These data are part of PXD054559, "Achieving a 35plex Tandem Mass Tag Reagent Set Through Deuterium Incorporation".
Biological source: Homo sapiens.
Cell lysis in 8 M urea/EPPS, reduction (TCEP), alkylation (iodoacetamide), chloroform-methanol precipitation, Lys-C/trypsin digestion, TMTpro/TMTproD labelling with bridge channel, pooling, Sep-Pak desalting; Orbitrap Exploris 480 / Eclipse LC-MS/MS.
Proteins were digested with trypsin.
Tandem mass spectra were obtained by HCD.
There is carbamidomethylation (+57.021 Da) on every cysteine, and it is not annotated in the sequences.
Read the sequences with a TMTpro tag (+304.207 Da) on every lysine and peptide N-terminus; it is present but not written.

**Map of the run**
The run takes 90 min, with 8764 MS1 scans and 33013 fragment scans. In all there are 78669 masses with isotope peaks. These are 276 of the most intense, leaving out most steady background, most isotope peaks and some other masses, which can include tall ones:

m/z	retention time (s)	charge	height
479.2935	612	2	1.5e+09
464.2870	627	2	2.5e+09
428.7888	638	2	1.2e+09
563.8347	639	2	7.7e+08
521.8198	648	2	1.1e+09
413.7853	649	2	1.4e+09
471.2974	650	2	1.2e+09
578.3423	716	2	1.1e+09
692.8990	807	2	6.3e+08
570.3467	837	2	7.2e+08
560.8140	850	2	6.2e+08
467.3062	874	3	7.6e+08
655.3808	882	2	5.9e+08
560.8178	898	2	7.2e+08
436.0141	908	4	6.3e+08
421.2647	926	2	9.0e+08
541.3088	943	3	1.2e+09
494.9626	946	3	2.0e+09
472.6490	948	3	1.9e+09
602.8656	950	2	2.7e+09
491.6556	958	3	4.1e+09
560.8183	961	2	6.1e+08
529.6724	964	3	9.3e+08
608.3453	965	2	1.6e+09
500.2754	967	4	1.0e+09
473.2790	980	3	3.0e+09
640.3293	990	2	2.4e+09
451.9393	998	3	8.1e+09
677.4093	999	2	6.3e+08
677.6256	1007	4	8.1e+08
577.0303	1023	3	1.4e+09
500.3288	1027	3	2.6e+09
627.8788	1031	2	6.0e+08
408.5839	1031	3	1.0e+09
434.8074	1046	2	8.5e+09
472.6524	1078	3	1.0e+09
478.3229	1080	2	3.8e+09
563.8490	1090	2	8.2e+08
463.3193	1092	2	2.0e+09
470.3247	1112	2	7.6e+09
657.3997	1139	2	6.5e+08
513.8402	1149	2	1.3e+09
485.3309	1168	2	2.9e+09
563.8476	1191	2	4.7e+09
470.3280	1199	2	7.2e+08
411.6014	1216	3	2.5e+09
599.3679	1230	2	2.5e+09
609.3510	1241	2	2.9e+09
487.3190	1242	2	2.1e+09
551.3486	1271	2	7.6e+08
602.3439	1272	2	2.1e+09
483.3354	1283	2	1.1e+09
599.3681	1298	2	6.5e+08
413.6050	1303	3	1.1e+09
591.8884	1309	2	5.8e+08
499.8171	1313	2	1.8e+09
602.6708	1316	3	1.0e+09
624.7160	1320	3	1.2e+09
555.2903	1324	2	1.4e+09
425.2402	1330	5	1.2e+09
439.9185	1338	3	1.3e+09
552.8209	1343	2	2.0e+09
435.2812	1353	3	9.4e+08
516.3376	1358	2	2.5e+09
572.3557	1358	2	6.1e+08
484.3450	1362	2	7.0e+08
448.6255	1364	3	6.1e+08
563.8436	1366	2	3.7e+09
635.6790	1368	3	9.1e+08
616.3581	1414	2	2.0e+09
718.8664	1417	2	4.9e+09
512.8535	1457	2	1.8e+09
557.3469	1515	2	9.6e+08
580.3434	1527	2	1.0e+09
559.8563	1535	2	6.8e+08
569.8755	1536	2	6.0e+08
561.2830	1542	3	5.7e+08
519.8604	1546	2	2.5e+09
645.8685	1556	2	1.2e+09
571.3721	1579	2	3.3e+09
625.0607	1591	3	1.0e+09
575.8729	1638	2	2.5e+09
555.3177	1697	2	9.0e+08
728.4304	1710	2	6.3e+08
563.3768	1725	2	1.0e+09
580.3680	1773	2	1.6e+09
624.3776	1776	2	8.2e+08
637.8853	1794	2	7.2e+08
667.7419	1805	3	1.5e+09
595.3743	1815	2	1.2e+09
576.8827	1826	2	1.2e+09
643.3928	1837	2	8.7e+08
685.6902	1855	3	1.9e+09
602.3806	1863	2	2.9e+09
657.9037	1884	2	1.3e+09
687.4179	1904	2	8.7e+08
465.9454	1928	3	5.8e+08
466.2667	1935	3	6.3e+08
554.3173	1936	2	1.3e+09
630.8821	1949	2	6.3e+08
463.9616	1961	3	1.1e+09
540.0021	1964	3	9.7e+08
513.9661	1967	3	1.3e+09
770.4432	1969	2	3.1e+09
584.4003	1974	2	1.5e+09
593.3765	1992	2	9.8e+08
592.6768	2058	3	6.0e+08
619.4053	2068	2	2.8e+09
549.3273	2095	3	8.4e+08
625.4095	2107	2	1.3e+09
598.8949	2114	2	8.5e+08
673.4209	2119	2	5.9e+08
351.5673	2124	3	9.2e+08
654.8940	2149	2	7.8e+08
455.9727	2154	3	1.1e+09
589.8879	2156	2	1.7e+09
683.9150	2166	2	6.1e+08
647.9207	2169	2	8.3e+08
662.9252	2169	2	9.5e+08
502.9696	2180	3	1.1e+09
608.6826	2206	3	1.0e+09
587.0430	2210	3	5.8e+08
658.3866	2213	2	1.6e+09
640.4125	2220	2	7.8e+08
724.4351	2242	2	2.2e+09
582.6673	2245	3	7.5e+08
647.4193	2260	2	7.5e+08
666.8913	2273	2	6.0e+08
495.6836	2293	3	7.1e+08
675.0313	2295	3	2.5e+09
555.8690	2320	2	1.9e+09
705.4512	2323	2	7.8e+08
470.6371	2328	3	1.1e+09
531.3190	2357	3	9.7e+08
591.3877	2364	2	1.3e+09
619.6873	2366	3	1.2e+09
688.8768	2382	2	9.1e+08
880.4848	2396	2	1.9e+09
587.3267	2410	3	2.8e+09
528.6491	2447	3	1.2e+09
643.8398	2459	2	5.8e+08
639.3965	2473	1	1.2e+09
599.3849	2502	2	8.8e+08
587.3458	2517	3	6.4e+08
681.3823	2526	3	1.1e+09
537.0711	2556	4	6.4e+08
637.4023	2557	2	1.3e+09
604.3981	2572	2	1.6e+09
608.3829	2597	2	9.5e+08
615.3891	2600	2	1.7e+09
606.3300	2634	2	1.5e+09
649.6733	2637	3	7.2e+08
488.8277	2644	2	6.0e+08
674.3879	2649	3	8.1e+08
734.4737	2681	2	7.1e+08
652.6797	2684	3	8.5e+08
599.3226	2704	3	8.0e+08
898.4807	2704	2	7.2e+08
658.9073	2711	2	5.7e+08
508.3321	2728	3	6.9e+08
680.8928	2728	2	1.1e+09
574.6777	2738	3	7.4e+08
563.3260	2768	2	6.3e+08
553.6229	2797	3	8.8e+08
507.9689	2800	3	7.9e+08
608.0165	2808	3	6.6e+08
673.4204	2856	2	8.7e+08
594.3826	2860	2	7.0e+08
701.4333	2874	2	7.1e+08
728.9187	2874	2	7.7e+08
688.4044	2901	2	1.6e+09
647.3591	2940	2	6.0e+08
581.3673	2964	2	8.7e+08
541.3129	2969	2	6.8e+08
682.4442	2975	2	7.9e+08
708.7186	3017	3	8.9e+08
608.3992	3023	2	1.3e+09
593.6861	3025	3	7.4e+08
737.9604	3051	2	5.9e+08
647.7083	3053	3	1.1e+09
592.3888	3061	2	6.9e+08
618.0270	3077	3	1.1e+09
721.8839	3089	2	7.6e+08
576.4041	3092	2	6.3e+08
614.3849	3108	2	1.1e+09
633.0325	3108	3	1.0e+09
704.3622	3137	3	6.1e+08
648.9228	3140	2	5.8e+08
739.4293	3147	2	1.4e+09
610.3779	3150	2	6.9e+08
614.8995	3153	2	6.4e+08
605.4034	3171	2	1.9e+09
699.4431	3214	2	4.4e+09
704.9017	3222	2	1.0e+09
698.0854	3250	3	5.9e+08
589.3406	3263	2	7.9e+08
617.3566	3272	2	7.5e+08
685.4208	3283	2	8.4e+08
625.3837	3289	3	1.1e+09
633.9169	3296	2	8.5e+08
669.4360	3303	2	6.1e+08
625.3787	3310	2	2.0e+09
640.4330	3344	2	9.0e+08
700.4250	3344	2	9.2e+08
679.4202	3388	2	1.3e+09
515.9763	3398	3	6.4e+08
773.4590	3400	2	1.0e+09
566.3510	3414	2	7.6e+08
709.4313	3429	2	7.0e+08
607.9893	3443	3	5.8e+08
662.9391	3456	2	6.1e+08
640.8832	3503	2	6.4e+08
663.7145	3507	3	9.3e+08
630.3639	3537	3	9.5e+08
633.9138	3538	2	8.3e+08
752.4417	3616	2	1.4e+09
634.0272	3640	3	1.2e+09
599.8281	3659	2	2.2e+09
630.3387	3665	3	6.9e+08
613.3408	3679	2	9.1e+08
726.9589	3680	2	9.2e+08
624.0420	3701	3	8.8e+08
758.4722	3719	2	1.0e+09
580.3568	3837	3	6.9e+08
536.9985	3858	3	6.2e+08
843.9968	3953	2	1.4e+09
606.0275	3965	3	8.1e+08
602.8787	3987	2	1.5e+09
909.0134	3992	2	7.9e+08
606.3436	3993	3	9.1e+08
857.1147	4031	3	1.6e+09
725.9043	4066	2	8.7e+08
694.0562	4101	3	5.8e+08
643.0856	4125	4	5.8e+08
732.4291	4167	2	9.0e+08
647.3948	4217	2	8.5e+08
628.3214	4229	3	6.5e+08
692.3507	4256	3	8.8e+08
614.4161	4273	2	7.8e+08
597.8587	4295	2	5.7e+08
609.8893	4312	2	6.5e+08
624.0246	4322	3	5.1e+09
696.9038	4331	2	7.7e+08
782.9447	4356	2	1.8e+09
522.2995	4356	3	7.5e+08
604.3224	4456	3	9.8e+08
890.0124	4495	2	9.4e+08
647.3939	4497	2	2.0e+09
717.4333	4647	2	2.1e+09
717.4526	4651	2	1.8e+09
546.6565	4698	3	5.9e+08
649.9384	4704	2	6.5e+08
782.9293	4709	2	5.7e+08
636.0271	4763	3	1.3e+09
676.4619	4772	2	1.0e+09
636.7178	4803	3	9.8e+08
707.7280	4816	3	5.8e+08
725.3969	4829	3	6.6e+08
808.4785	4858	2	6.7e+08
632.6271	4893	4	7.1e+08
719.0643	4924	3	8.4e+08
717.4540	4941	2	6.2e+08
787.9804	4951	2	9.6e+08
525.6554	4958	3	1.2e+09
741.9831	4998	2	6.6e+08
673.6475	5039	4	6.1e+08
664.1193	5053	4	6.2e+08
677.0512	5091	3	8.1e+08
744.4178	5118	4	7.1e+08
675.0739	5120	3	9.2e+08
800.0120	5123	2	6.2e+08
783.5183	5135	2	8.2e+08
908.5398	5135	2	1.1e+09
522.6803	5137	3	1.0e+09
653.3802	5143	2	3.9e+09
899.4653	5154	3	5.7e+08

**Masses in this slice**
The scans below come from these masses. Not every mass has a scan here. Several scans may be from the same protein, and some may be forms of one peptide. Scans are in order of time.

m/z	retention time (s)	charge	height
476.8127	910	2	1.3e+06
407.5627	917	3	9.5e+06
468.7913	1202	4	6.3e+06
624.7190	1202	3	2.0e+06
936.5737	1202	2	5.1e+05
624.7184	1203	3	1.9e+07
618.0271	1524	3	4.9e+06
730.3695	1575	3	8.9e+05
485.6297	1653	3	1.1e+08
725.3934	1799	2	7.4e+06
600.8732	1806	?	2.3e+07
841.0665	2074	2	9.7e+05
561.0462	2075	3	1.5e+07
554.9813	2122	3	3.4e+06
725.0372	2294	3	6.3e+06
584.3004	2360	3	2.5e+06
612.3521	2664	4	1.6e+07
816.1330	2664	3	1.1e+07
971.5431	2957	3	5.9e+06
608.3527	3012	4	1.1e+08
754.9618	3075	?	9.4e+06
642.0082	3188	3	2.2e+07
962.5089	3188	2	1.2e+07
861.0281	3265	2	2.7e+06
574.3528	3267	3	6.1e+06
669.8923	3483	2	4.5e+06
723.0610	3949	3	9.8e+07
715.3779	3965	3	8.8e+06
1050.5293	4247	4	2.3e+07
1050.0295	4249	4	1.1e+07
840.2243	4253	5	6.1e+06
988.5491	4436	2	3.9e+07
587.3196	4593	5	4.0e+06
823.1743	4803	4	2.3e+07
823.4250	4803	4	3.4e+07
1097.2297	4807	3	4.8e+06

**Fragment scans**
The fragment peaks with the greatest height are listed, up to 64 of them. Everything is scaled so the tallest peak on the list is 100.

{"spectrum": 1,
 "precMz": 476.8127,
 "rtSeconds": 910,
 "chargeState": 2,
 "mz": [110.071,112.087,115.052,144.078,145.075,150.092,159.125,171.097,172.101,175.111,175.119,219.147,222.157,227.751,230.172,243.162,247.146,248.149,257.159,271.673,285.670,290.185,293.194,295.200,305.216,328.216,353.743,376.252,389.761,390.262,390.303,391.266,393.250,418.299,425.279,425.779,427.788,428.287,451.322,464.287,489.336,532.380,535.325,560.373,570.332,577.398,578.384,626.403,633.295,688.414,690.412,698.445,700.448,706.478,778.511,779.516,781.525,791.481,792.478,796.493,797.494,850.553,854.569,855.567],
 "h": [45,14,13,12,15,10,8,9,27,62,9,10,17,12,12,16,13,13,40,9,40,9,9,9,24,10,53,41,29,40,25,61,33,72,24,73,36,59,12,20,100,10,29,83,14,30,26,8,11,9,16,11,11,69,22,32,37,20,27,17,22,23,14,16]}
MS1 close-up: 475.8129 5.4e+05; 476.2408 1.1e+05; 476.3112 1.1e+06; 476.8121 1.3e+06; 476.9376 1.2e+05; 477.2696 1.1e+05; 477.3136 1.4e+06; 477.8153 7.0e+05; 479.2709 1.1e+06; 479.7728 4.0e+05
Putative peptide: not identified

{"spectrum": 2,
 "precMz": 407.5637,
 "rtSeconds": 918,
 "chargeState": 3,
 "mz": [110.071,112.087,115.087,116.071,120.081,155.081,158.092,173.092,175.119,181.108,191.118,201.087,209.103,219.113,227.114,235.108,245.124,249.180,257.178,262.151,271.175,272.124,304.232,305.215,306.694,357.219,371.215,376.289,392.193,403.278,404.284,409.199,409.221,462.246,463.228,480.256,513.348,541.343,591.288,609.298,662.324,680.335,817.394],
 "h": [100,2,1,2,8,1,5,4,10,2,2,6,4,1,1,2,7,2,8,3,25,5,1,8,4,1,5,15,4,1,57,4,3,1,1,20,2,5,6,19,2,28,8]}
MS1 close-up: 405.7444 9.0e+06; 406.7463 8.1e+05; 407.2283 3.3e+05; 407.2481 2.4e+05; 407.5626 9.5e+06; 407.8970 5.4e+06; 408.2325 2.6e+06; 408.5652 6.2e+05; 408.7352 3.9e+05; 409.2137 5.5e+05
Putative peptide: VHAEAFSR
Confidence: secure
From: Outer mitochondrial transmembrane helix translocase (ATAD1, Q8NBU5)
Marked peaks:
immonium H: 110.071
immonium R-NH3: 112.087
immonium F: 120.081
y1-NH3+: 158.092
internal AE-CO: 173.092
y1+: 175.119
internal HA-CO: 181.108
internal AF-CO: 191.118
internal AE: 201.087
internal HA: 209.103
internal AF: 219.113
internal FS: 235.108
y2-NH3+: 245.124
y2+: 262.151
b2++: 271.175
internal AEA: 272.124
whole tag: 305.215
b3++: 306.694
b4++: 371.215
a1+: 376.289
y3-NH3+: 392.193
b1+: 404.284
y7++: 409.199
y3+: 409.221
y4-H2O+: 462.246
y4-NH3+: 463.228
y4+: 480.256
a2+: 513.348
b2+: 541.343
y5-H2O+: 591.288
y5+: 609.298
y6-H2O+: 662.324
y6+: 680.335
y7+: 817.394

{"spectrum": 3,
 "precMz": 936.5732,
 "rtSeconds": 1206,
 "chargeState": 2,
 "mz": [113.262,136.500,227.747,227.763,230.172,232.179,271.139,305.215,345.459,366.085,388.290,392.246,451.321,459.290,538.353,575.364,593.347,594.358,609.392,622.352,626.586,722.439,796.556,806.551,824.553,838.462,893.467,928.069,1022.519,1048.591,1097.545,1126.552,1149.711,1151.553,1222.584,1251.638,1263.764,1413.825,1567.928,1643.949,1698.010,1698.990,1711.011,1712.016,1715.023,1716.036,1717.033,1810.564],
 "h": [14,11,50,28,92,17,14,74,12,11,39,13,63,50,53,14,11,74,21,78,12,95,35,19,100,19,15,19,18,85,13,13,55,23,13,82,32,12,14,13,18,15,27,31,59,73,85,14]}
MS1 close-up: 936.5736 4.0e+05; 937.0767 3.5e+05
Putative peptide: SKPLDNASK
Confidence: secure
From: Syntaxin-binding protein 3 (STXBP3, O00186)
Marked peaks:
whole tag: 305.215
b1+: 392.246
y1+: 451.321
y2+: 538.353
b5++: 575.364
y3+: 609.392
a2+: 796.556
b2-H2O+: 806.551
b2+: 824.553
y5+: 838.462
precursor-NH3++: 928.069
y7+: 1048.591
b5+: 1149.711
b6+: 1263.764

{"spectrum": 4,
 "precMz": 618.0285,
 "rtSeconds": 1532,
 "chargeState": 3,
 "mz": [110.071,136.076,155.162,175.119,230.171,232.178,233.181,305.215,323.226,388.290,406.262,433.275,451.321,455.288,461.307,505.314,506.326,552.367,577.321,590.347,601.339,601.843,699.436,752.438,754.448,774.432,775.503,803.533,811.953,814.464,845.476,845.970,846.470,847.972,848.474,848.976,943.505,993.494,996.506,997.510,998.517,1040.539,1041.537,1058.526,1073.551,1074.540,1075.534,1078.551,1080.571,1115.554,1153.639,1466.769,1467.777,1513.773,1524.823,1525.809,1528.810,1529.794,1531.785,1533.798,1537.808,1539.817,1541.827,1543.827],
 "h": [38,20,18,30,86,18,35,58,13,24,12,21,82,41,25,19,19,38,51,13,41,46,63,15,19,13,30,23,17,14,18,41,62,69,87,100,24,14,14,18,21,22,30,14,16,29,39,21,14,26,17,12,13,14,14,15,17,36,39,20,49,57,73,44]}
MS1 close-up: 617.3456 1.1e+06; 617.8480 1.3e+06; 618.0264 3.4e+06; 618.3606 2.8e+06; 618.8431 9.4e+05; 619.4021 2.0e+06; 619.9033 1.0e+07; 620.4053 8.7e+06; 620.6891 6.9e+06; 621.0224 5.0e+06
Putative peptide: KGDEDFTK
Confidence: secure
From: Protein FAM114A2 (FAM114A2, Q9NRY5)
Marked peaks:
whole tag: 305.215
y1+: 451.321
b3++: 455.288
y2+: 552.367
b5++: 577.321
y3+: 699.436
y4+: 814.464
y5+: 943.505
y6+: 1058.526
y7+: 1115.554
b5+: 1153.639

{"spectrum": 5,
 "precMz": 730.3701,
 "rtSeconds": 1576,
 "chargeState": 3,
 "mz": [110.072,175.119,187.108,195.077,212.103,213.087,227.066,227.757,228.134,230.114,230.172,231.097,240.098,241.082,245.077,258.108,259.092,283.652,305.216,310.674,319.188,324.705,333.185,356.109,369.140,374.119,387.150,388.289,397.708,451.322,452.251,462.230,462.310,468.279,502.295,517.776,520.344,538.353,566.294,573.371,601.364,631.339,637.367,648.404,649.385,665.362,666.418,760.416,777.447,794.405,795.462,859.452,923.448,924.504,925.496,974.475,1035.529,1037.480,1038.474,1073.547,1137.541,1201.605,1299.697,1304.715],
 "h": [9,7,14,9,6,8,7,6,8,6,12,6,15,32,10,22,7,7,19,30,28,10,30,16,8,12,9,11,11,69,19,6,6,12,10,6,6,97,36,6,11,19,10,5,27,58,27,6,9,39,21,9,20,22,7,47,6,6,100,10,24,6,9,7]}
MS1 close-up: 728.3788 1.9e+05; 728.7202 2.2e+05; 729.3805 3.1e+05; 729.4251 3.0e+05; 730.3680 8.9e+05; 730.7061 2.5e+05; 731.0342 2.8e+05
Putative peptide: M[Oxidation]NVEEDVQEEQSK
Confidence: secure
From: Nucleolar protein 14 (NOP14, P78316)
Marked peaks:
internal ED-H2O: 227.066
internal VQ: 228.134
internal QE-CO: 230.114
internal EE-CO: 231.097
internal QE-H2O: 240.098
internal EE-H2O: 241.082
internal ED: 245.077
internal QE: 258.108
internal EE: 259.092
whole tag: 305.216
y3-H2O++: 324.705
internal EED-H2O: 356.109
internal QEE-H2O: 369.140
internal EED: 374.119
internal QEE: 387.150
y1+: 451.322
b1+: 452.251
b2-CH4SO+: 502.295
y6-H2O++: 517.776
y2-H2O+: 520.344
y2+: 538.353
b2+: 566.294
b3-CH4SO+: 601.364
a3+: 637.367
y3-H2O+: 648.404
y3-NH3+: 649.385
b3+: 665.362
y3+: 666.418
y4-H2O+: 777.447
b4+: 794.405
y4+: 795.462
b5-CH4SO+: 859.452
b5+: 923.448
y5+: 924.504
b6-CH4SO+: 974.475
y6-NH3+: 1035.529
b6+: 1038.474
b7-CH4SO+: 1073.547
b7+: 1137.541
b8-CH4SO+: 1201.605

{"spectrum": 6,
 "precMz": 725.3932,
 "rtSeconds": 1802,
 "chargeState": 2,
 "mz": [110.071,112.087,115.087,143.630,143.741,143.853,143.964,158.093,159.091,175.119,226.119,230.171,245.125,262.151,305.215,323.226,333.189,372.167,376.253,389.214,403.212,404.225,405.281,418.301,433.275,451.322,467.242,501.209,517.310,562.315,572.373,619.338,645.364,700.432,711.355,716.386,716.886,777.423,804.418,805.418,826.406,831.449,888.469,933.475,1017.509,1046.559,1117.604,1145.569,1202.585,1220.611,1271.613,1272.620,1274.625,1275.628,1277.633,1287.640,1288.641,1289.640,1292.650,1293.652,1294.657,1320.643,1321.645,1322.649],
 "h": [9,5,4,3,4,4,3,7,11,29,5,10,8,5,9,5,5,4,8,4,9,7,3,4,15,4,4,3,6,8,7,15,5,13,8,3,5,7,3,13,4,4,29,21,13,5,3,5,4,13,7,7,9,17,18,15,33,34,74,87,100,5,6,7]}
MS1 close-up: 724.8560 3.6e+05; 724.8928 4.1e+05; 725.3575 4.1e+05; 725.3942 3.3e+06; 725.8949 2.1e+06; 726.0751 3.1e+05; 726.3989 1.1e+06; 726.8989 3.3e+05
Putative peptide: QEGWQLAASR
Confidence: secure
From: Decapping and exoribonuclease protein (DXO, O77932)
Marked peaks:
immonium R-NH3: 112.087
y1-NH3+: 158.093
immonium W: 159.091
y1+: 175.119
y2-NH3+: 245.125
y2+: 262.151
whole tag: 305.215
y3+: 333.189
internal GWQ: 372.167
y4+: 404.225
a1+: 405.281
b1+: 433.275
internal EGWQ: 501.209
y5+: 517.310
b2+: 562.315
b3+: 619.338
y6+: 645.364
precursor-H2O++: 716.386
precursor-NH3++: 716.886
a4+: 777.423
b4+: 805.418
y7+: 831.449
y8+: 888.469
b5+: 933.475
y9+: 1017.509
b6+: 1046.559
b7+: 1117.604

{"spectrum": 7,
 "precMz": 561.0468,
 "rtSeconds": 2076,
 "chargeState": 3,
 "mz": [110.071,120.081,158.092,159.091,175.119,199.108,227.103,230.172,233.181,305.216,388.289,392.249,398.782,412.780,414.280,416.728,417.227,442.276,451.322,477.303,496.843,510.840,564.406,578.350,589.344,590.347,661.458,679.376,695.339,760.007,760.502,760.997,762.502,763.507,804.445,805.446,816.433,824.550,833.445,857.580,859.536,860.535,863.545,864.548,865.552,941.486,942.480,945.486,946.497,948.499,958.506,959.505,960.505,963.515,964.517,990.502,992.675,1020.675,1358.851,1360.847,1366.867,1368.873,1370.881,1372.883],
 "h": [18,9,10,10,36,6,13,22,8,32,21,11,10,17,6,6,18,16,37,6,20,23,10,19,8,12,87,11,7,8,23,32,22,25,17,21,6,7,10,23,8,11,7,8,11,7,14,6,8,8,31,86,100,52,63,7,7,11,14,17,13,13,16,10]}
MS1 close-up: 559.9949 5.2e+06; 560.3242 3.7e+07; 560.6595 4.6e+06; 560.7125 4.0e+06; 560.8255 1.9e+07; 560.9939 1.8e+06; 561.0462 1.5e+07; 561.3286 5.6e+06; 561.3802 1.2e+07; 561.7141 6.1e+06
Putative peptide: SKPVPLK
Confidence: secure
From: Nucleolar protein 14 (NOP14, P78316)
Marked peaks:
whole tag: 305.216
b1+: 392.249
b2++: 412.780
y1+: 451.322
b4++: 510.840
y2+: 564.406
y3+: 661.458
b2+: 824.550
y5+: 857.580
a4+: 992.675
b4+: 1020.675

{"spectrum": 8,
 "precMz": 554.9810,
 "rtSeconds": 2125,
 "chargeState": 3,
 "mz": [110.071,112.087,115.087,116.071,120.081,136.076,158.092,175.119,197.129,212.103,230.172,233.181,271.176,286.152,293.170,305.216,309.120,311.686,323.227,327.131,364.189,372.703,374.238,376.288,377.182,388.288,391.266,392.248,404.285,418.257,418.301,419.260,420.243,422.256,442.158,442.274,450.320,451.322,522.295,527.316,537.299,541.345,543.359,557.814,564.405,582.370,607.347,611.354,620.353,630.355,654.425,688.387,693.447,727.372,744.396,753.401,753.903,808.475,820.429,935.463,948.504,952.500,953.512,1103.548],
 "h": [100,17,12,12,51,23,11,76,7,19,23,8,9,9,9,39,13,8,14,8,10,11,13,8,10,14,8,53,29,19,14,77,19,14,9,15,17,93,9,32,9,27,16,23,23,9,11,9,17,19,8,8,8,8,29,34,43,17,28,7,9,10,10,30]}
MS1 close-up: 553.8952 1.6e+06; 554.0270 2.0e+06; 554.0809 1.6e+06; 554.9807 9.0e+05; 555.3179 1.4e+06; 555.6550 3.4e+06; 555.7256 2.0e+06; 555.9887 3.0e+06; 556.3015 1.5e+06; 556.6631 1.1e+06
Putative peptide: VRPADAEAVFQR
Confidence: secure
From: Ras and EF-hand domain-containing protein (RASEF, Q8IZ41)
Marked peaks:
immonium R-NH3: 112.087
immonium F: 120.081
y1-NH3+: 158.092
y1+: 175.119
y2-NH3+: 286.152
whole tag: 305.216
a1+: 376.288
b1+: 404.285
b5++: 422.256
b7++: 522.295
b2-NH3+: 543.359
b8++: 557.814
b9++: 607.347
y5+: 620.353
y7+: 820.429
y8+: 935.463
y10+: 1103.548

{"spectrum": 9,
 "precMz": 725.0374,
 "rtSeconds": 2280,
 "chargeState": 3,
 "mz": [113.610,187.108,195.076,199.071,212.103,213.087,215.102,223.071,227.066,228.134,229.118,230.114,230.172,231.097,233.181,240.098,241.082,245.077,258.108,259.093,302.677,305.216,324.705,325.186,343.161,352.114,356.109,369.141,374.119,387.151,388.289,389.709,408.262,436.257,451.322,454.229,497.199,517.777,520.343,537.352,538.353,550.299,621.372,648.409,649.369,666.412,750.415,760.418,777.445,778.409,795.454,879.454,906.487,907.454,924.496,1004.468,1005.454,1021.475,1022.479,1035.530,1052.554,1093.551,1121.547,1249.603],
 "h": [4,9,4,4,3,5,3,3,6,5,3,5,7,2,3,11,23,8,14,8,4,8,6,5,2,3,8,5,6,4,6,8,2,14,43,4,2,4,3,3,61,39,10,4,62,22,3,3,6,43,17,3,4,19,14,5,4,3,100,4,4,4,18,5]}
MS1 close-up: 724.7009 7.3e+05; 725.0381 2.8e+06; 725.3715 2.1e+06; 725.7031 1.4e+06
Relative to scan 5, the neutral mass is about 16.00 Da lighter. Recurring here: that scan's y1+, y2+, y3+, y4+ and y5+. Shifted by that mass: that scan's b1+ to 436.257, b2+ to 550.299, b3+ to 649.369, b4+ to 778.409, b5+ to 907.454.
Putative peptide: MNVEEDVQEEQSK
Confidence: secure
From: Nucleolar protein 14 (NOP14, P78316)
Marked peaks:
internal DV-CO: 187.108
internal DV: 215.102
internal ED-H2O: 227.066
internal VQ: 228.134
internal VE: 229.118
internal QE-CO: 230.114
internal EE-CO: 231.097
internal QE-H2O: 240.098
internal EE-H2O: 241.082
internal ED: 245.077
internal QE: 258.108
internal EE: 259.093
whole tag: 305.216
y3-H2O++: 324.705
internal NVE: 343.161
internal EED-H2O: 356.109
internal QEE-H2O: 369.141
internal EED: 374.119
internal QEE: 387.151
a1+: 408.262
b1+: 436.257
y1+: 451.322
y6-H2O++: 517.777
y2-H2O+: 520.343
y2+: 538.353
b2+: 550.299
a3+: 621.372
b3+: 649.369
y3+: 666.412
a4+: 750.415
y4-H2O+: 777.445
b4+: 778.409
y4+: 795.454
a5+: 879.454
y5-H2O+: 906.487
b5+: 907.454
y5+: 924.496
b6-H2O+: 1004.468
b6-NH3+: 1005.454
b6+: 1022.479
y6-NH3+: 1035.530
y6+: 1052.554
a7+: 1093.551
b7+: 1121.547
b8+: 1249.603

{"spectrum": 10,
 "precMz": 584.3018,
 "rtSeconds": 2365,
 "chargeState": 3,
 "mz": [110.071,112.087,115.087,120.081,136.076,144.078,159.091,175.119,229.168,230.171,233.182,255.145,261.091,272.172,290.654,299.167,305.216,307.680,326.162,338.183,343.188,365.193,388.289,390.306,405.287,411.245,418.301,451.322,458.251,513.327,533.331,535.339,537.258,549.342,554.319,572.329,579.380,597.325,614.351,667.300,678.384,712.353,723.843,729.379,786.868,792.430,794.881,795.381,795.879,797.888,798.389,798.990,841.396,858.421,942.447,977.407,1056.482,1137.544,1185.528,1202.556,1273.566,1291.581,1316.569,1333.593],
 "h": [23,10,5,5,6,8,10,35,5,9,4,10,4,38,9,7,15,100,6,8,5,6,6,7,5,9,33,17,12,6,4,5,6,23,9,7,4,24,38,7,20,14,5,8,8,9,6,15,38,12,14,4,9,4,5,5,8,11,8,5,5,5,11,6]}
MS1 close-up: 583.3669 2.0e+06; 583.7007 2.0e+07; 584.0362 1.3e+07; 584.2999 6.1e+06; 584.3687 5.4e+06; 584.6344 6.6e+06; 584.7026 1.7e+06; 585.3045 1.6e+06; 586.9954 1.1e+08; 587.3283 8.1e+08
Putative peptide: LMENTEDWRPR
Confidence: secure
From: PDZ and LIM domain protein 7 (PDLIM7, Q9NR12)
Marked peaks:
immonium R-NH3: 112.087
immonium W: 159.091
y1+: 175.119
y2-NH3+: 255.145
internal ME: 261.091
y2+: 272.172
y4-NH3++: 299.167
whole tag: 305.216
y4++: 307.680
internal WR: 343.188
y5++: 365.193
a1+: 390.306
y3-NH3+: 411.245
b1+: 418.301
y8++: 537.258
b2+: 549.342
y4-NH3+: 597.325
y4+: 614.351
y10++: 667.300
b3+: 678.384
y5-NH3+: 712.353
y5+: 729.379
b4+: 792.430
y6-NH3+: 841.396
y6+: 858.421
y7-NH3+: 942.447
y8-NH3+: 1056.482
b7+: 1137.544
y9-NH3+: 1185.528
y9+: 1202.556
y10-NH3+: 1316.569
y10+: 1333.593

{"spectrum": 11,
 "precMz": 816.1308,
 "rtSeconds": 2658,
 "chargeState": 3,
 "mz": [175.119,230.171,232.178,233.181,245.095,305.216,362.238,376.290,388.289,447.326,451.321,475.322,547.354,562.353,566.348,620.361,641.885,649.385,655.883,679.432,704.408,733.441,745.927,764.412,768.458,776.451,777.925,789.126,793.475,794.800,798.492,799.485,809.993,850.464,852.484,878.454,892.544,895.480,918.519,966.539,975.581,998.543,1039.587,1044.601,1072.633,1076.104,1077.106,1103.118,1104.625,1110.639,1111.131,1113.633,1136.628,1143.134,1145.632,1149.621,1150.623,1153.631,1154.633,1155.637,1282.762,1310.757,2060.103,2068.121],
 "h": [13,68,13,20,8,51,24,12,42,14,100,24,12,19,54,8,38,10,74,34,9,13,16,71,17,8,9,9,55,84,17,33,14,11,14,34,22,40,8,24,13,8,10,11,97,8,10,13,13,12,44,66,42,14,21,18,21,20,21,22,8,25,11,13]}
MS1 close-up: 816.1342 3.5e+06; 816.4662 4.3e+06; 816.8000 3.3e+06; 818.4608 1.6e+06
Putative peptide: GLSSDNKPM[Oxidation]VNLDK
Confidence: secure
From: SAP domain-containing ribonucleoprotein (SARNP, P82979)
Marked peaks:
whole tag: 305.216
b1+: 362.238
a2+: 447.326
y1+: 451.321
b2+: 475.322
b3+: 562.353
y2+: 566.348
b4+: 649.385
b7++: 655.883
y3+: 679.432
b8++: 704.408
b5+: 764.412
y4-NH3+: 776.451
b9++: 777.925
y4+: 793.475
precursor-CH4SO+++: 794.800
a6+: 850.464
b6+: 878.454
y5+: 892.544
y6-CH4SO+: 975.581
b13++: 998.543
y6+: 1039.587
y7-CH4SO+: 1072.633
y7+: 1136.628
a7+: 1282.762
b7+: 1310.757
y13-NH3+: 2068.121

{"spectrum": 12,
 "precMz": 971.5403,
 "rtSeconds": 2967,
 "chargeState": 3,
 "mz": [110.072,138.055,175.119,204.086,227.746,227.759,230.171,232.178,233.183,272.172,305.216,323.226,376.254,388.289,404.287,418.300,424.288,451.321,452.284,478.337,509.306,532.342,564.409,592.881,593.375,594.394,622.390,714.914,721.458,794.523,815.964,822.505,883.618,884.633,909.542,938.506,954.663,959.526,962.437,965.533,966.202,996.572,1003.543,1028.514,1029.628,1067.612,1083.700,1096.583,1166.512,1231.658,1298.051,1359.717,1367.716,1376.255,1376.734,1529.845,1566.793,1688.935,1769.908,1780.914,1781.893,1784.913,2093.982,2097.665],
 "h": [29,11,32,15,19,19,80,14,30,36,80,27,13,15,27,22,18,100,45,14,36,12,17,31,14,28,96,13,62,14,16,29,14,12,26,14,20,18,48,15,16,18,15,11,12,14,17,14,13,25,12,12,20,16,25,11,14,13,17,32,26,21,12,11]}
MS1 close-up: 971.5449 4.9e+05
Putative peptide: FGIVTSSAGTGTTEDTEAKK
Confidence: secure
From: SAP domain-containing ribonucleoprotein (SARNP, P82979)
Marked peaks:
whole tag: 305.216
a1+: 424.288
y1+: 451.321
b1+: 452.284
b2+: 509.306
y5++: 592.881
a3+: 594.394
b3+: 622.390
y7++: 714.914
b4+: 721.458
y9++: 815.964
b5+: 822.505
y2+: 883.618
b6+: 909.542
y3+: 954.663
precursor-H2O+++: 965.533
b7+: 996.572
b8+: 1067.612
y4+: 1083.700
y16++: 1096.583
b19++: 1231.658

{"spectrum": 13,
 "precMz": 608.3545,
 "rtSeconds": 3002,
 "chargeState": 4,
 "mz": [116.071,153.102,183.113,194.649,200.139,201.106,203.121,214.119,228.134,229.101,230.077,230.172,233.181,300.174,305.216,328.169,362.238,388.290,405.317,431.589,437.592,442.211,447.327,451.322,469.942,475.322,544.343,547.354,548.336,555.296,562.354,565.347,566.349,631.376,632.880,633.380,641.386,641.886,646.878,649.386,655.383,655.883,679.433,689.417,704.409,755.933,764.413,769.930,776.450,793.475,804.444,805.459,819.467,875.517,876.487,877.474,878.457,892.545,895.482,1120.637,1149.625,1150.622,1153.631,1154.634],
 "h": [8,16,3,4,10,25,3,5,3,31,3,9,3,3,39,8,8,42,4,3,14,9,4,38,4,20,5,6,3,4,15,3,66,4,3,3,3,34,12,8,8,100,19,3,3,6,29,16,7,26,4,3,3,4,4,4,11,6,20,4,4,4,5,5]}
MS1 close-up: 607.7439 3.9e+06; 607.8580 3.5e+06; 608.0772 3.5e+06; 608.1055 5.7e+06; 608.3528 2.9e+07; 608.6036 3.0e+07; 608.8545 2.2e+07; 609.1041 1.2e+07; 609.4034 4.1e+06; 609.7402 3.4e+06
Relative to scan 11, the neutral mass is about 15.98 Da lighter. The peaks in common include that scan's b6+, b7++, b8++, y1+, y2+, y3+, y4+ and y5+. Shifted by that mass, divided by the ion's charge: that scan's b9++ to 769.930, y7+ to 1120.637.
Putative peptide: GLSSDNKPMVNLDK
Confidence: secure
From: SAP domain-containing ribonucleoprotein (SARNP, P82979)
Marked peaks:
internal NL-CO: 200.139
internal PM-CO: 201.106
internal VN: 214.119
internal NL: 228.134
internal PM: 229.101
internal DN: 230.077
whole tag: 305.216
internal PMV: 328.169
b1+: 362.238
internal PMVN: 442.211
a2+: 447.327
y1+: 451.322
b2+: 475.322
b3-H2O+: 544.343
internal NK: 547.354
y2-H2O+: 548.336
internal PMVNL: 555.296
b3+: 562.354
y2+: 566.349
b4-H2O+: 631.376
b7-H2O++: 646.878
b4+: 649.386
b7++: 655.883
y3+: 679.433
b8++: 704.409
b5+: 764.413
b9++: 769.930
y4-NH3+: 776.450
y4+: 793.475
b10++: 819.467
y5-NH3+: 875.517
b11++: 876.487
b6+: 878.457
y5+: 892.545
y7+: 1120.637

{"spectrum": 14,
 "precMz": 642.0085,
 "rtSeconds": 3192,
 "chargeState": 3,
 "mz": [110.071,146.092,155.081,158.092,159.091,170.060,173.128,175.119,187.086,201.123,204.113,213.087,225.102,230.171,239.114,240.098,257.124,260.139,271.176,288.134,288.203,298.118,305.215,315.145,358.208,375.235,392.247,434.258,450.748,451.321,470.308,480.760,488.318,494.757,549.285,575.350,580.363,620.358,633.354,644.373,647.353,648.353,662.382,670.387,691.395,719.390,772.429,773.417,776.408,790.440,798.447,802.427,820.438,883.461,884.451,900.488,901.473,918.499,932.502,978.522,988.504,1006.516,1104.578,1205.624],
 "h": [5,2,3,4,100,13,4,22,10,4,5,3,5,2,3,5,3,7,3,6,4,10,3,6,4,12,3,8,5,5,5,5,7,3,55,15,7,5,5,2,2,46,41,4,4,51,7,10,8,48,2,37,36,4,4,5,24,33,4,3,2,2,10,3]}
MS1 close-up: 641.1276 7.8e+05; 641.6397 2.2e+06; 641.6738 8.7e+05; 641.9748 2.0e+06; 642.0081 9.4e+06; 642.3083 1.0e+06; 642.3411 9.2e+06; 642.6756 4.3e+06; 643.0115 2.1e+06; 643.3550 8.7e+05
Putative peptide: EDVATWQQSSLSLR
Confidence: secure
From: Nucleolar protein 14 (NOP14, P78316)
Marked peaks:
y1-NH3+: 158.092
immonium W: 159.091
internal SL-CO: 173.128
y1+: 175.119
internal SL: 201.123
internal QQ: 257.124
internal TW-CO: 260.139
y2-NH3+: 271.176
internal TW: 288.134
y2+: 288.203
whole tag: 305.215
internal WQ: 315.145
y3-NH3+: 358.208
y3+: 375.235
b1+: 434.258
y8-H2O++: 450.748
y4-H2O+: 470.308
y4+: 488.318
b2+: 549.285
y5+: 575.350
a3+: 620.358
y6-H2O+: 644.373
b3+: 648.353
y6+: 662.382
a4+: 691.395
b4+: 719.390
y7-H2O+: 772.429
y7-NH3+: 773.417
y7+: 790.440
b5-H2O+: 802.427
b5+: 820.438
y8-H2O+: 900.488
y8-NH3+: 901.473
y8+: 918.499
a6+: 978.522
b6-H2O+: 988.504
b6+: 1006.516
y9+: 1104.578
y10+: 1205.624

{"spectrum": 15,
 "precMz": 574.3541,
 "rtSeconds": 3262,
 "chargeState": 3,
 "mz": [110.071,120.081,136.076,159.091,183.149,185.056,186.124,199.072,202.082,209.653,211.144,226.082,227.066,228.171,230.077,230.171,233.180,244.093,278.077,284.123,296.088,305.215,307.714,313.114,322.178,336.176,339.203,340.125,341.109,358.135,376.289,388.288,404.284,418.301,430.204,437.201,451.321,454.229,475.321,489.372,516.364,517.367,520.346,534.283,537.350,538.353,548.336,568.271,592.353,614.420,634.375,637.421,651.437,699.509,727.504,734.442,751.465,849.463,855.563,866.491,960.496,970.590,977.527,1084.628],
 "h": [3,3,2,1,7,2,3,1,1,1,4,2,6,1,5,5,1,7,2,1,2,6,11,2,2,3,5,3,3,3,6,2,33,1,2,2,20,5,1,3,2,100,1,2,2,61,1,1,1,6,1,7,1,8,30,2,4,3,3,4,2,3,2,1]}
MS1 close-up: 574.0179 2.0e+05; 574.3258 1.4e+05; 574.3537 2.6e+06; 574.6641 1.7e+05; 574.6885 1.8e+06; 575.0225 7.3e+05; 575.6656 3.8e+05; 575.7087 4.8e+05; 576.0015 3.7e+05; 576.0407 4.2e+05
Putative peptide: VLPIQDNVSK
Confidence: secure
From: Protein FAM114A2 (FAM114A2, Q9NRY5)
Marked peaks:
internal LP-CO: 183.149
internal DN-CO: 202.082
internal LP: 211.144
internal DN: 230.077
internal QD: 244.093
whole tag: 305.215
internal PIQ: 339.203
internal QDN: 358.135
a1+: 376.289
b1+: 404.284
y1+: 451.321
internal PIQD: 454.229
a2+: 489.372
b2+: 517.367
y2-H2O+: 520.346
y2+: 538.353
internal PIQDN: 568.271
b3+: 614.420
y3+: 637.421
a4+: 699.509
b4+: 727.504
y4-NH3+: 734.442
y4+: 751.465
y5-NH3+: 849.463
b5+: 855.563
y5+: 866.491
b6+: 970.590
y6-NH3+: 977.527
b7+: 1084.628

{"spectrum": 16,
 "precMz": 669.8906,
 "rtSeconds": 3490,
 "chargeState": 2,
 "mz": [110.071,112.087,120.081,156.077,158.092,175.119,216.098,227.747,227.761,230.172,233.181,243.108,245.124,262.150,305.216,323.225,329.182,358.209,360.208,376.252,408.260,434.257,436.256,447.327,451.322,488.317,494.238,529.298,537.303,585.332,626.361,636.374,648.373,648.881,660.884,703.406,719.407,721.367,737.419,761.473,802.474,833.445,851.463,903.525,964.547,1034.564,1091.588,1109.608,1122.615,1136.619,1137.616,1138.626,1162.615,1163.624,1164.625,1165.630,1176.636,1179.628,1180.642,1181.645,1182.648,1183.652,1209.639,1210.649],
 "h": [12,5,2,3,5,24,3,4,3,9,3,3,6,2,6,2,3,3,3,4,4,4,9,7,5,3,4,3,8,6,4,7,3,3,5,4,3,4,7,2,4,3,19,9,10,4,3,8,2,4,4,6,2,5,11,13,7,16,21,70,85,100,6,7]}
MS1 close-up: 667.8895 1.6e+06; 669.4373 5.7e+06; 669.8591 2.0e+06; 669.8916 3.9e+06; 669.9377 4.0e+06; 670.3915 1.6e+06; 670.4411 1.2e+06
Putative peptide: MTVTNLLSR
Confidence: secure
From: Leiomodin-1 (LMOD1, P29536)
Marked peaks:
immonium R-NH3: 112.087
y1-NH3+: 158.092
y1+: 175.119
y2-NH3+: 245.124
y2+: 262.150
whole tag: 305.216
internal TNL: 329.182
y3-NH3+: 358.209
a1+: 408.260
b1+: 436.256
y4+: 488.317
b2+: 537.303
y5-NH3+: 585.332
b3+: 636.374
precursor-H2O++: 660.884
y6+: 703.406
b4-H2O+: 719.407
b4+: 737.419
y7+: 802.474
b5-H2O+: 833.445
b5+: 851.463
y8+: 903.525
b6+: 964.547

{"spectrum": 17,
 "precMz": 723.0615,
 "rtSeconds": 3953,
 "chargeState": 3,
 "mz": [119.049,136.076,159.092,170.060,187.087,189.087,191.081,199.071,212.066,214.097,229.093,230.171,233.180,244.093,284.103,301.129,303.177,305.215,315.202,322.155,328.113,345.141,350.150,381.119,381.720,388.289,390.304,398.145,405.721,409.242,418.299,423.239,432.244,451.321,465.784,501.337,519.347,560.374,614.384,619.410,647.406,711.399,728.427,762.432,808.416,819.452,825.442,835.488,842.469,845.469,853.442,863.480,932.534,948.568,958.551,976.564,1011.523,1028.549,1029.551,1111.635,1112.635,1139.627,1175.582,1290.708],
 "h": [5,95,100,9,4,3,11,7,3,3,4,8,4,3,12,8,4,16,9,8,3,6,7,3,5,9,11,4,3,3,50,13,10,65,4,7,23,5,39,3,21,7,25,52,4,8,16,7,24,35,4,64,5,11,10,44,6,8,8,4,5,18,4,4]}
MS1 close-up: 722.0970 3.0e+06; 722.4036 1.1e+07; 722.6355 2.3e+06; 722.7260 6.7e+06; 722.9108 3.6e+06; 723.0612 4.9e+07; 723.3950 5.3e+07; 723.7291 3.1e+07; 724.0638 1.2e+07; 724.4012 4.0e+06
Putative peptide: ITQDTLYWNNYK
Confidence: secure
From: U3 small nucleolar RNA-associated protein 15 homolog (UTP15, Q8TED0)
Marked peaks:
immonium Y: 136.076
immonium W: 159.092
internal NN: 229.093
internal QD: 244.093
internal WN: 301.129
whole tag: 305.215
internal YW-CO: 322.155
internal TQD: 345.141
internal YW: 350.150
a1+: 390.304
b1+: 418.299
y1+: 451.321
b2-H2O+: 501.337
b2+: 519.347
y2+: 614.384
a3+: 619.410
b3+: 647.406
y3-NH3+: 711.399
y3+: 728.427
b4+: 762.432
y4-NH3+: 825.442
a5+: 835.488
y4+: 842.469
b5-H2O+: 845.469
b5+: 863.480
a6+: 948.568
b6-H2O+: 958.551
b6+: 976.564
y5-NH3+: 1011.523
y5+: 1028.549
y5+ isotope: 1029.551
a7+: 1111.635
a7+ isotope: 1112.635
b7+: 1139.627

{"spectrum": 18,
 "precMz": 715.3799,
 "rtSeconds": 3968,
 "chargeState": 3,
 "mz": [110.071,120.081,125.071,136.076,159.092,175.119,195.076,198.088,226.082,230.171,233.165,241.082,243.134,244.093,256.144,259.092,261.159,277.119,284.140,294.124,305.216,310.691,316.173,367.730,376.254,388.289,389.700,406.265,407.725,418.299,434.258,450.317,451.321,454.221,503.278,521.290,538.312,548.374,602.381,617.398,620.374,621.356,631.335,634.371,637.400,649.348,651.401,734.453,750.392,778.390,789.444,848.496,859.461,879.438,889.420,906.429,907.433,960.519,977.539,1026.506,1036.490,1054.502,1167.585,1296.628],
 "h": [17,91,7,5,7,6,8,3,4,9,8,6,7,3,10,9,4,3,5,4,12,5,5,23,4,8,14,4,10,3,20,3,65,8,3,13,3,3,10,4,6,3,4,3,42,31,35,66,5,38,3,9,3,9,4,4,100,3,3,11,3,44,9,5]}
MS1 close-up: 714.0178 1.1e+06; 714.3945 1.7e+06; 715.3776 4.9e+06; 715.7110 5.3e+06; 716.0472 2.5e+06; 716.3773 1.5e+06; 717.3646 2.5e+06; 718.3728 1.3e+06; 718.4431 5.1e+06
Putative peptide: ESQEEFLENPWK
Confidence: secure
From: NF-kappa-B-activating protein (NKAP, Q8N5F7)
Marked peaks:
immonium F: 120.081
immonium W: 159.092
internal EN-H2O: 226.082
internal FL-CO: 233.165
internal EE-H2O: 241.082
internal LE: 243.134
internal EN: 244.093
internal PW-CO: 256.144
internal EE: 259.092
internal FL: 261.159
internal EF: 277.119
internal PW: 284.140
whole tag: 305.216
y2-NH3++: 310.691
y3++: 367.730
a1+: 406.265
b1+: 434.258
y1+: 451.321
b2-H2O+: 503.278
b2+: 521.290
y2-NH3+: 620.374
a3+: 621.356
b3-H2O+: 631.335
y2+: 637.400
b3+: 649.348
y3+: 734.453
a4+: 750.392
b4+: 778.390
y4+: 848.496
a5+: 879.438
b5-H2O+: 889.420
b5+: 907.433
y5-NH3+: 960.519
y5+: 977.539
a6+: 1026.506
b6-H2O+: 1036.490
b6+: 1054.502
b7+: 1167.585
b8+: 1296.628

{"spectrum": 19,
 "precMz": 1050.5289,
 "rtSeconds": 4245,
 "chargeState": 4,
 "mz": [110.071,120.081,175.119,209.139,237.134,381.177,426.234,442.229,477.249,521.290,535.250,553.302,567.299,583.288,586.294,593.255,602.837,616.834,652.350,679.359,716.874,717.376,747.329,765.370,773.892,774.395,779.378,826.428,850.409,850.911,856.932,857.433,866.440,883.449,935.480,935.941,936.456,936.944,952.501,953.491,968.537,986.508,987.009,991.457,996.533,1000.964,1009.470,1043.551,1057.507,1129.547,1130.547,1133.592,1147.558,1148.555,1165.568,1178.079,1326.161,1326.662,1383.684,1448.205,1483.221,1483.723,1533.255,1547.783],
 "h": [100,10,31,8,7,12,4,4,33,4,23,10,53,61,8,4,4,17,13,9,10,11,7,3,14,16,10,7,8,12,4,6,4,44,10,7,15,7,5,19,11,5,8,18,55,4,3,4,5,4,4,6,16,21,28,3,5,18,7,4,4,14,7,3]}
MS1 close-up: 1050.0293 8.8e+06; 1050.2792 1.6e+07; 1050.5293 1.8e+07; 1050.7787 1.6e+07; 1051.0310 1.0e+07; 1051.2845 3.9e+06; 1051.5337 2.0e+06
Putative peptide: SEGTFGIHVAEN[Deamidated]PSIQLLEGNPGPPADPDGGPRPQADR selected as M+1
Confidence: uncertain
Close rivals: SEGTFGIHVAENPSIQLLEGN[Deamidated]PGPPADPDGGPRPQADR selected as M+1 - outside chance; SEGTFGIHVAENPSIQLLEGNPGPPADPDGGPRPQADR selected as M+2 - outside chance; SEGTFGIHVAENPSIQ[Deamidated]LLEGNPGPPADPDGGPRPQADR selected as M+1 - outside chance
The 1 Da shift has two readings: isotope or deamidation.
From: Mitochondrial antiviral-signaling protein (MAVS, Q7Z434)
Marked peaks for the leading candidate:
immonium H: 110.071
immonium F: 120.081
y1+: 175.119
internal HV-CO: 209.139
internal HV: 237.134
internal PPAD: 381.177
internal PSIQ: 426.234
y9++: 477.249
b2+: 521.290
internal PGPPAD: 535.250
b8++: 567.299
y11++: 583.288
y5+: 586.294
internal PPADPD: 593.255
b9++: 616.834
b10++: 652.350
b4+: 679.359
b11++: 716.874
b11++ isotope: 717.376
b12-H2O++: 765.370
b12++: 774.395
b5+: 826.428
y17++: 850.409
y17++ isotope: 850.911
b14-H2O++: 857.433
b14++: 866.440
b6+: 883.449
y9-H2O+: 935.480
y19++: 935.941
y9-NH3+: 936.456
y9+: 953.491
a7+: 968.537
b16++: 987.009
y20-H2O++: 991.457
b7+: 996.533
b17++: 1043.551
b8+: 1133.592
y11-H2O+: 1147.558
y11-NH3+: 1148.555
y11+: 1165.568
y26++: 1326.161
y26++ isotope: 1326.662
y27++: 1383.684
y28++: 1448.205
y29++: 1483.723
y30++: 1533.255
b12+: 1547.783

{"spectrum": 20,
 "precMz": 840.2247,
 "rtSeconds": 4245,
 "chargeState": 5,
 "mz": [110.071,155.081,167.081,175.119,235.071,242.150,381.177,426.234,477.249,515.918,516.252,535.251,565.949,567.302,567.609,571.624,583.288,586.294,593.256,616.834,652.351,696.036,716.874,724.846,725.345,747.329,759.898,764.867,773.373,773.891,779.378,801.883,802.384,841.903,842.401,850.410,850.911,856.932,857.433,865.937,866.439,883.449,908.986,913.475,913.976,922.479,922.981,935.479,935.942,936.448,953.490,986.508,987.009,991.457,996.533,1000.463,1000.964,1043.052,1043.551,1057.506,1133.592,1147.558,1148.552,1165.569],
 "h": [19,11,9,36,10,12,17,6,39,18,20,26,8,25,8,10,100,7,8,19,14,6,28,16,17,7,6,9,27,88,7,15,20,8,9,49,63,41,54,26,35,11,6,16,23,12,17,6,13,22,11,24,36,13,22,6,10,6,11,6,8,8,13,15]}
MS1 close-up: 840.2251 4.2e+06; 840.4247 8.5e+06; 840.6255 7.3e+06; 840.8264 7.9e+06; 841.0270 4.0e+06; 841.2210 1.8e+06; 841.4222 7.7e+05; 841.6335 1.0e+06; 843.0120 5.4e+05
Putative peptide: SEGTFGIHVAENPSIQLLEGNPGPPADPDGGPRPQADR
Confidence: secure
From: Mitochondrial antiviral-signaling protein (MAVS, Q7Z434)
Marked peaks:
immonium H: 110.071
internal PG: 155.081
y1+: 175.119
internal IQ: 242.150
internal PPAD: 381.177
internal PSIQ: 426.234
y9++: 477.249
y15+++: 515.918
y15+++ isotope: 516.252
internal PGPPAD: 535.251
b8++: 567.302
y11++: 583.288
y5+: 586.294
internal PPADPD: 593.256
b9++: 616.834
b10++: 652.351
b11++: 716.874
y14++: 724.846
y14++ isotope: 725.345
y15-NH3++: 764.867
y15++: 773.373
b12++: 773.891
y16++: 801.883
y16++ isotope: 802.384
y17-NH3++: 841.903
y17-NH3++ isotope: 842.401
y17++: 850.410
y17++ isotope: 850.911
b14-H2O++: 856.932
b14-H2O++ isotope: 857.433
b14++: 865.937
b14++ isotope: 866.439
b6+: 883.449
b15-H2O++: 913.475
b15-H2O++ isotope: 913.976
b15++: 922.479
b15++ isotope: 922.981
y9-H2O+: 935.479
y19++: 935.942
y19++ isotope: 936.448
y9+: 953.490
b16++: 986.508
b16++ isotope: 987.009
y20-H2O++: 991.457
b7+: 996.533
y20++: 1000.463
y20++ isotope: 1000.964
b17++: 1043.052
b17++ isotope: 1043.551
b8+: 1133.592
y11-H2O+: 1147.558
y11-NH3+: 1148.552
y11+: 1165.569

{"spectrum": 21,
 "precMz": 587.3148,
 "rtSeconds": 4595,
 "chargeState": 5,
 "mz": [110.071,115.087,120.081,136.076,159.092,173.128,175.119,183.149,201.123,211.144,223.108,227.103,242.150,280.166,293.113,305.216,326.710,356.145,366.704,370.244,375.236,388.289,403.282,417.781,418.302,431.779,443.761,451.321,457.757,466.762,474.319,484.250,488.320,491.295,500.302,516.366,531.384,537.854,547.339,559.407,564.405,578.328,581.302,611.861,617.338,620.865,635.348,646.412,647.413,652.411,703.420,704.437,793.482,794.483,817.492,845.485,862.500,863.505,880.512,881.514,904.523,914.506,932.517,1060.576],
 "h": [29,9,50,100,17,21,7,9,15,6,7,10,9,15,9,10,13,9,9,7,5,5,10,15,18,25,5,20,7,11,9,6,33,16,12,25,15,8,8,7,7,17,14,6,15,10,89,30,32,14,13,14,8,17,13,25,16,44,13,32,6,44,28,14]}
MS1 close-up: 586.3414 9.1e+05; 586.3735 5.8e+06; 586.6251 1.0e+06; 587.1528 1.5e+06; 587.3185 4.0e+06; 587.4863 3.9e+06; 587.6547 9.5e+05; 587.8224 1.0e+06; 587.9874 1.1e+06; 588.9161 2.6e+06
Putative peptide: ILAHLTGTEFMQDPDEEHLK
Confidence: probable
From: PDZ and LIM domain protein 7 (PDLIM7, Q9NR12)
Marked peaks:
immonium H: 110.071
immonium F: 120.081
whole tag: 305.216
b4++: 370.244
b5-H2O++: 417.781
b1+: 418.302
y1+: 451.321
b2+: 531.384
b8-H2O++: 547.339
y2+: 564.405
b9-H2O++: 611.861
b9++: 620.865

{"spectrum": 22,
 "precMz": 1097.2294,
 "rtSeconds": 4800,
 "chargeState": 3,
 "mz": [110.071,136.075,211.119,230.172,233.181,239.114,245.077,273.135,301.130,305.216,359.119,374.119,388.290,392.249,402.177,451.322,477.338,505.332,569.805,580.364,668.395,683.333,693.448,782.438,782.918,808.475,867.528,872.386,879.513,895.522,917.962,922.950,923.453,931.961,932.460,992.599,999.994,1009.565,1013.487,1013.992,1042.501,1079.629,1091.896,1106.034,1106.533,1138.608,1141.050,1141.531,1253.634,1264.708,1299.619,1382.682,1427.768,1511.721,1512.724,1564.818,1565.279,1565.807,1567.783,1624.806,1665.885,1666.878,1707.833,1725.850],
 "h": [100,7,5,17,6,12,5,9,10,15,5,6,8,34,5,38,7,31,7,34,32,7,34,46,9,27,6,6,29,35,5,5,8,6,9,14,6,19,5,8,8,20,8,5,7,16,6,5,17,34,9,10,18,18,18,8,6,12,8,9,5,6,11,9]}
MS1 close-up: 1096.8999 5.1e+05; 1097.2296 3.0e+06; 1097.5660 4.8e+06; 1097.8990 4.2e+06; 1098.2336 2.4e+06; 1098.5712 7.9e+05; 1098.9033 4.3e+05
Putative peptide: SIYNLNEDEELTHYGQSLADIEK
Confidence: secure
From: Nucleolar protein 14 (NOP14, P78316)
Marked peaks:
immonium H: 110.071
immonium Y: 136.075
internal TH-CO: 211.119
internal TH: 239.114
internal ED: 245.077
internal HY-CO: 273.135
internal HY: 301.130
whole tag: 305.216
internal NED: 359.119
internal EDE: 374.119
b1+: 392.249
internal THY: 402.177
y1+: 451.322
a2+: 477.338
b2+: 505.332
y2+: 580.364
b3+: 668.395
y3+: 693.448
b4+: 782.438
y11++: 782.918
y4+: 808.475
a5+: 867.528
y5+: 879.513
b5+: 895.522
b13-H2O++: 922.950
b13-NH3++: 923.453
b13++: 931.961
b13++ isotope: 932.460
y6+: 992.599
b6+: 1009.565
b14++: 1013.487
b14++ isotope: 1013.992
y7+: 1079.629
b16++: 1106.034
b16++ isotope: 1106.533
b7+: 1138.608
b8+: 1253.634
y9+: 1264.708
b9+: 1382.682
y10+: 1427.768
b10+: 1511.721
b10+ isotope: 1512.724
y11+: 1564.818
b11+: 1624.806
y12+: 1665.885
y12+ isotope: 1666.878
b12-H2O+: 1707.833
b12+: 1725.850

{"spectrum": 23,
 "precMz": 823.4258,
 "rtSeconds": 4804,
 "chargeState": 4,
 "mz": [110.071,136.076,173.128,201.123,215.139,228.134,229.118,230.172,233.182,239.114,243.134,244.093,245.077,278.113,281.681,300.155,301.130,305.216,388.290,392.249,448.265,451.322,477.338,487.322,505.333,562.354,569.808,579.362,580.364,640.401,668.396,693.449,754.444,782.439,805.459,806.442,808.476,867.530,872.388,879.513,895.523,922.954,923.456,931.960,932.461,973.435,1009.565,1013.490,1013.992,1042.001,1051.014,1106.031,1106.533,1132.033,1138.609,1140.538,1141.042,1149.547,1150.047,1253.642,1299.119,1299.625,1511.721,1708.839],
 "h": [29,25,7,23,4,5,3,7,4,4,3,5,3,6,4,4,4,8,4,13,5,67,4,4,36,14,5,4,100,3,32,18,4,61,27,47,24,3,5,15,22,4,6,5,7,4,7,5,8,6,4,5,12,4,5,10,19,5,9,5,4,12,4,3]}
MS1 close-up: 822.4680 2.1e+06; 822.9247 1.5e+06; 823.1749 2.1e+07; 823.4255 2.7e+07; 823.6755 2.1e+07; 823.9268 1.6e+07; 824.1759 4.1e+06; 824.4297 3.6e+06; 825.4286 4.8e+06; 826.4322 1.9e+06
Putative peptide: SIYNLNEDEELTHYGQSLADIEK selected as M+1
Confidence: secure
From: Nucleolar protein 14 (NOP14, P78316)
Marked peaks:
immonium H: 110.071
immonium Y: 136.076
internal SL-CO: 173.128
internal SL: 201.123
internal LT: 215.139
internal NL: 228.134
internal DI: 229.118
internal TH: 239.114
internal EL: 243.134
internal NE: 244.093
internal ED: 245.077
internal YN: 278.113
y2-H2O++: 281.681
internal LAD: 300.155
internal HY: 301.130
whole tag: 305.216
b1+: 392.249
y1+: 451.322
a2+: 477.338
b2-H2O+: 487.322
b2+: 505.333
y2-H2O+: 562.354
y2+: 580.364
a3+: 640.401
b3+: 668.396
y3+: 693.449
a4+: 754.444
b4+: 782.439
y4+: 808.476
a5+: 867.530
y5+: 879.513
b5+: 895.523
b13-H2O++: 922.954
b13-NH3++: 923.456
b13++: 931.960
b13++ isotope: 932.461
b6+: 1009.565
b14++: 1013.490
b14++ isotope: 1013.992
b15++: 1042.001
b16++: 1106.031
b16++ isotope: 1106.533
b7+: 1138.609
b17-H2O++: 1140.538
b17-H2O++ isotope: 1141.042
b17++: 1149.547
b17++ isotope: 1150.047
b8+: 1253.642
b20++: 1299.119
b20++ isotope: 1299.625
b10+: 1511.721
b12-NH3+: 1708.839

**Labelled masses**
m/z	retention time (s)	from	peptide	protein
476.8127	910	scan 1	unknown	-
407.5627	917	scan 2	VHAEAFSR	ATAD1
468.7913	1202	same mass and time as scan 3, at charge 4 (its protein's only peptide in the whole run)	SKPLDNASK	STXBP3 (rests on one peptide)
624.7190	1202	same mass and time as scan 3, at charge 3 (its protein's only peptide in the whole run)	SKPLDNASK	STXBP3 (rests on one peptide)
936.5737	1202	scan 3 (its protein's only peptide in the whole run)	SKPLDNASK	STXBP3 (rests on one peptide)
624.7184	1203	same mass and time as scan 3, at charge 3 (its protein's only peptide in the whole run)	SKPLDNASK	STXBP3 (rests on one peptide)
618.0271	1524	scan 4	KGDEDFTK	FAM114A2
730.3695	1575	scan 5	M[Oxidation]NVEEDVQEEQSK	NOP14
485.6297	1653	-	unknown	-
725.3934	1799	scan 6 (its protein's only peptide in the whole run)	QEGWQLAASR	DXO (rests on one peptide)
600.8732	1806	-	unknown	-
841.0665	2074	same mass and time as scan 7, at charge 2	SKPVPLK	NOP14
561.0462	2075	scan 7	SKPVPLK	NOP14
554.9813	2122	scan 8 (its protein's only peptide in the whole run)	VRPADAEAVFQR	RASEF (rests on one peptide)
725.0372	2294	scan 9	MNVEEDVQEEQSK	NOP14
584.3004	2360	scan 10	LMENTEDWRPR	PDLIM7
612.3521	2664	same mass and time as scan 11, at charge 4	GLSSDNKPM[Oxidation]VNLDK	SARNP
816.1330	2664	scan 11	GLSSDNKPM[Oxidation]VNLDK	SARNP
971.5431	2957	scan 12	FGIVTSSAGTGTTEDTEAKK	SARNP
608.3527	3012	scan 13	GLSSDNKPMVNLDK	SARNP
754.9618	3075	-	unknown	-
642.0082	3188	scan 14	EDVATWQQSSLSLR	NOP14
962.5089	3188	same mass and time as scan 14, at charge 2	EDVATWQQSSLSLR	NOP14
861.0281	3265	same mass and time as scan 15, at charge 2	VLPIQDNVSK	FAM114A2
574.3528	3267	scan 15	VLPIQDNVSK	FAM114A2
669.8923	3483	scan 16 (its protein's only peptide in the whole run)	MTVTNLLSR	LMOD1 (rests on one peptide)
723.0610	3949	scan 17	ITQDTLYWNNYK	UTP15
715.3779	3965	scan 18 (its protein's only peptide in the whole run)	ESQEEFLENPWK	NKAP (rests on one peptide)
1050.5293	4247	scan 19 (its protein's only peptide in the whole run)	SEGTFGIHVAEN[Deamidated]PSIQLLEGNPGPPADPDGGPRPQADR selected as M+1 (uncertain)	MAVS (rests on one peptide)
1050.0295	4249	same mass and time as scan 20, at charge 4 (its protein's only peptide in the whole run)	SEGTFGIHVAENPSIQLLEGNPGPPADPDGGPRPQADR	MAVS (rests on one peptide)
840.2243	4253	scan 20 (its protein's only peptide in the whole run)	SEGTFGIHVAENPSIQLLEGNPGPPADPDGGPRPQADR	MAVS (rests on one peptide)
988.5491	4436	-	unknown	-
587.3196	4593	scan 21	ILAHLTGTEFMQDPDEEHLK	PDLIM7
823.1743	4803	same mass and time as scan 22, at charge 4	SIYNLNEDEELTHYGQSLADIEK	NOP14
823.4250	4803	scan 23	SIYNLNEDEELTHYGQSLADIEK selected as M+1	NOP14
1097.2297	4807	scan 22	SIYNLNEDEELTHYGQSLADIEK	NOP14

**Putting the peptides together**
- Scans 4 and 15: 2 peptides of Protein FAM114A2 (FAM114A2, Q9NRY5). These scans cover residues 66-75 and 304-311 of its 505 residues.
- Scans 5, 7, 9, 14, 22 and 23: 4 peptides of Nucleolar protein 14 (NOP14, P78316). These scans cover residues 117-139, 338-350, 654-667 and 758-764 of its 857 residues.
- Scans 10 and 21: 2 peptides of PDZ and LIM domain protein 7 (PDLIM7, Q9NR12). These scans cover residues 148-158 and 169-188 of its 457 residues.
- Scans 11, 12 and 13: 2 peptides of SAP domain-containing ribonucleoprotein (SARNP, P82979). These scans cover residues 136-149 and 181-200 of its 210 residues.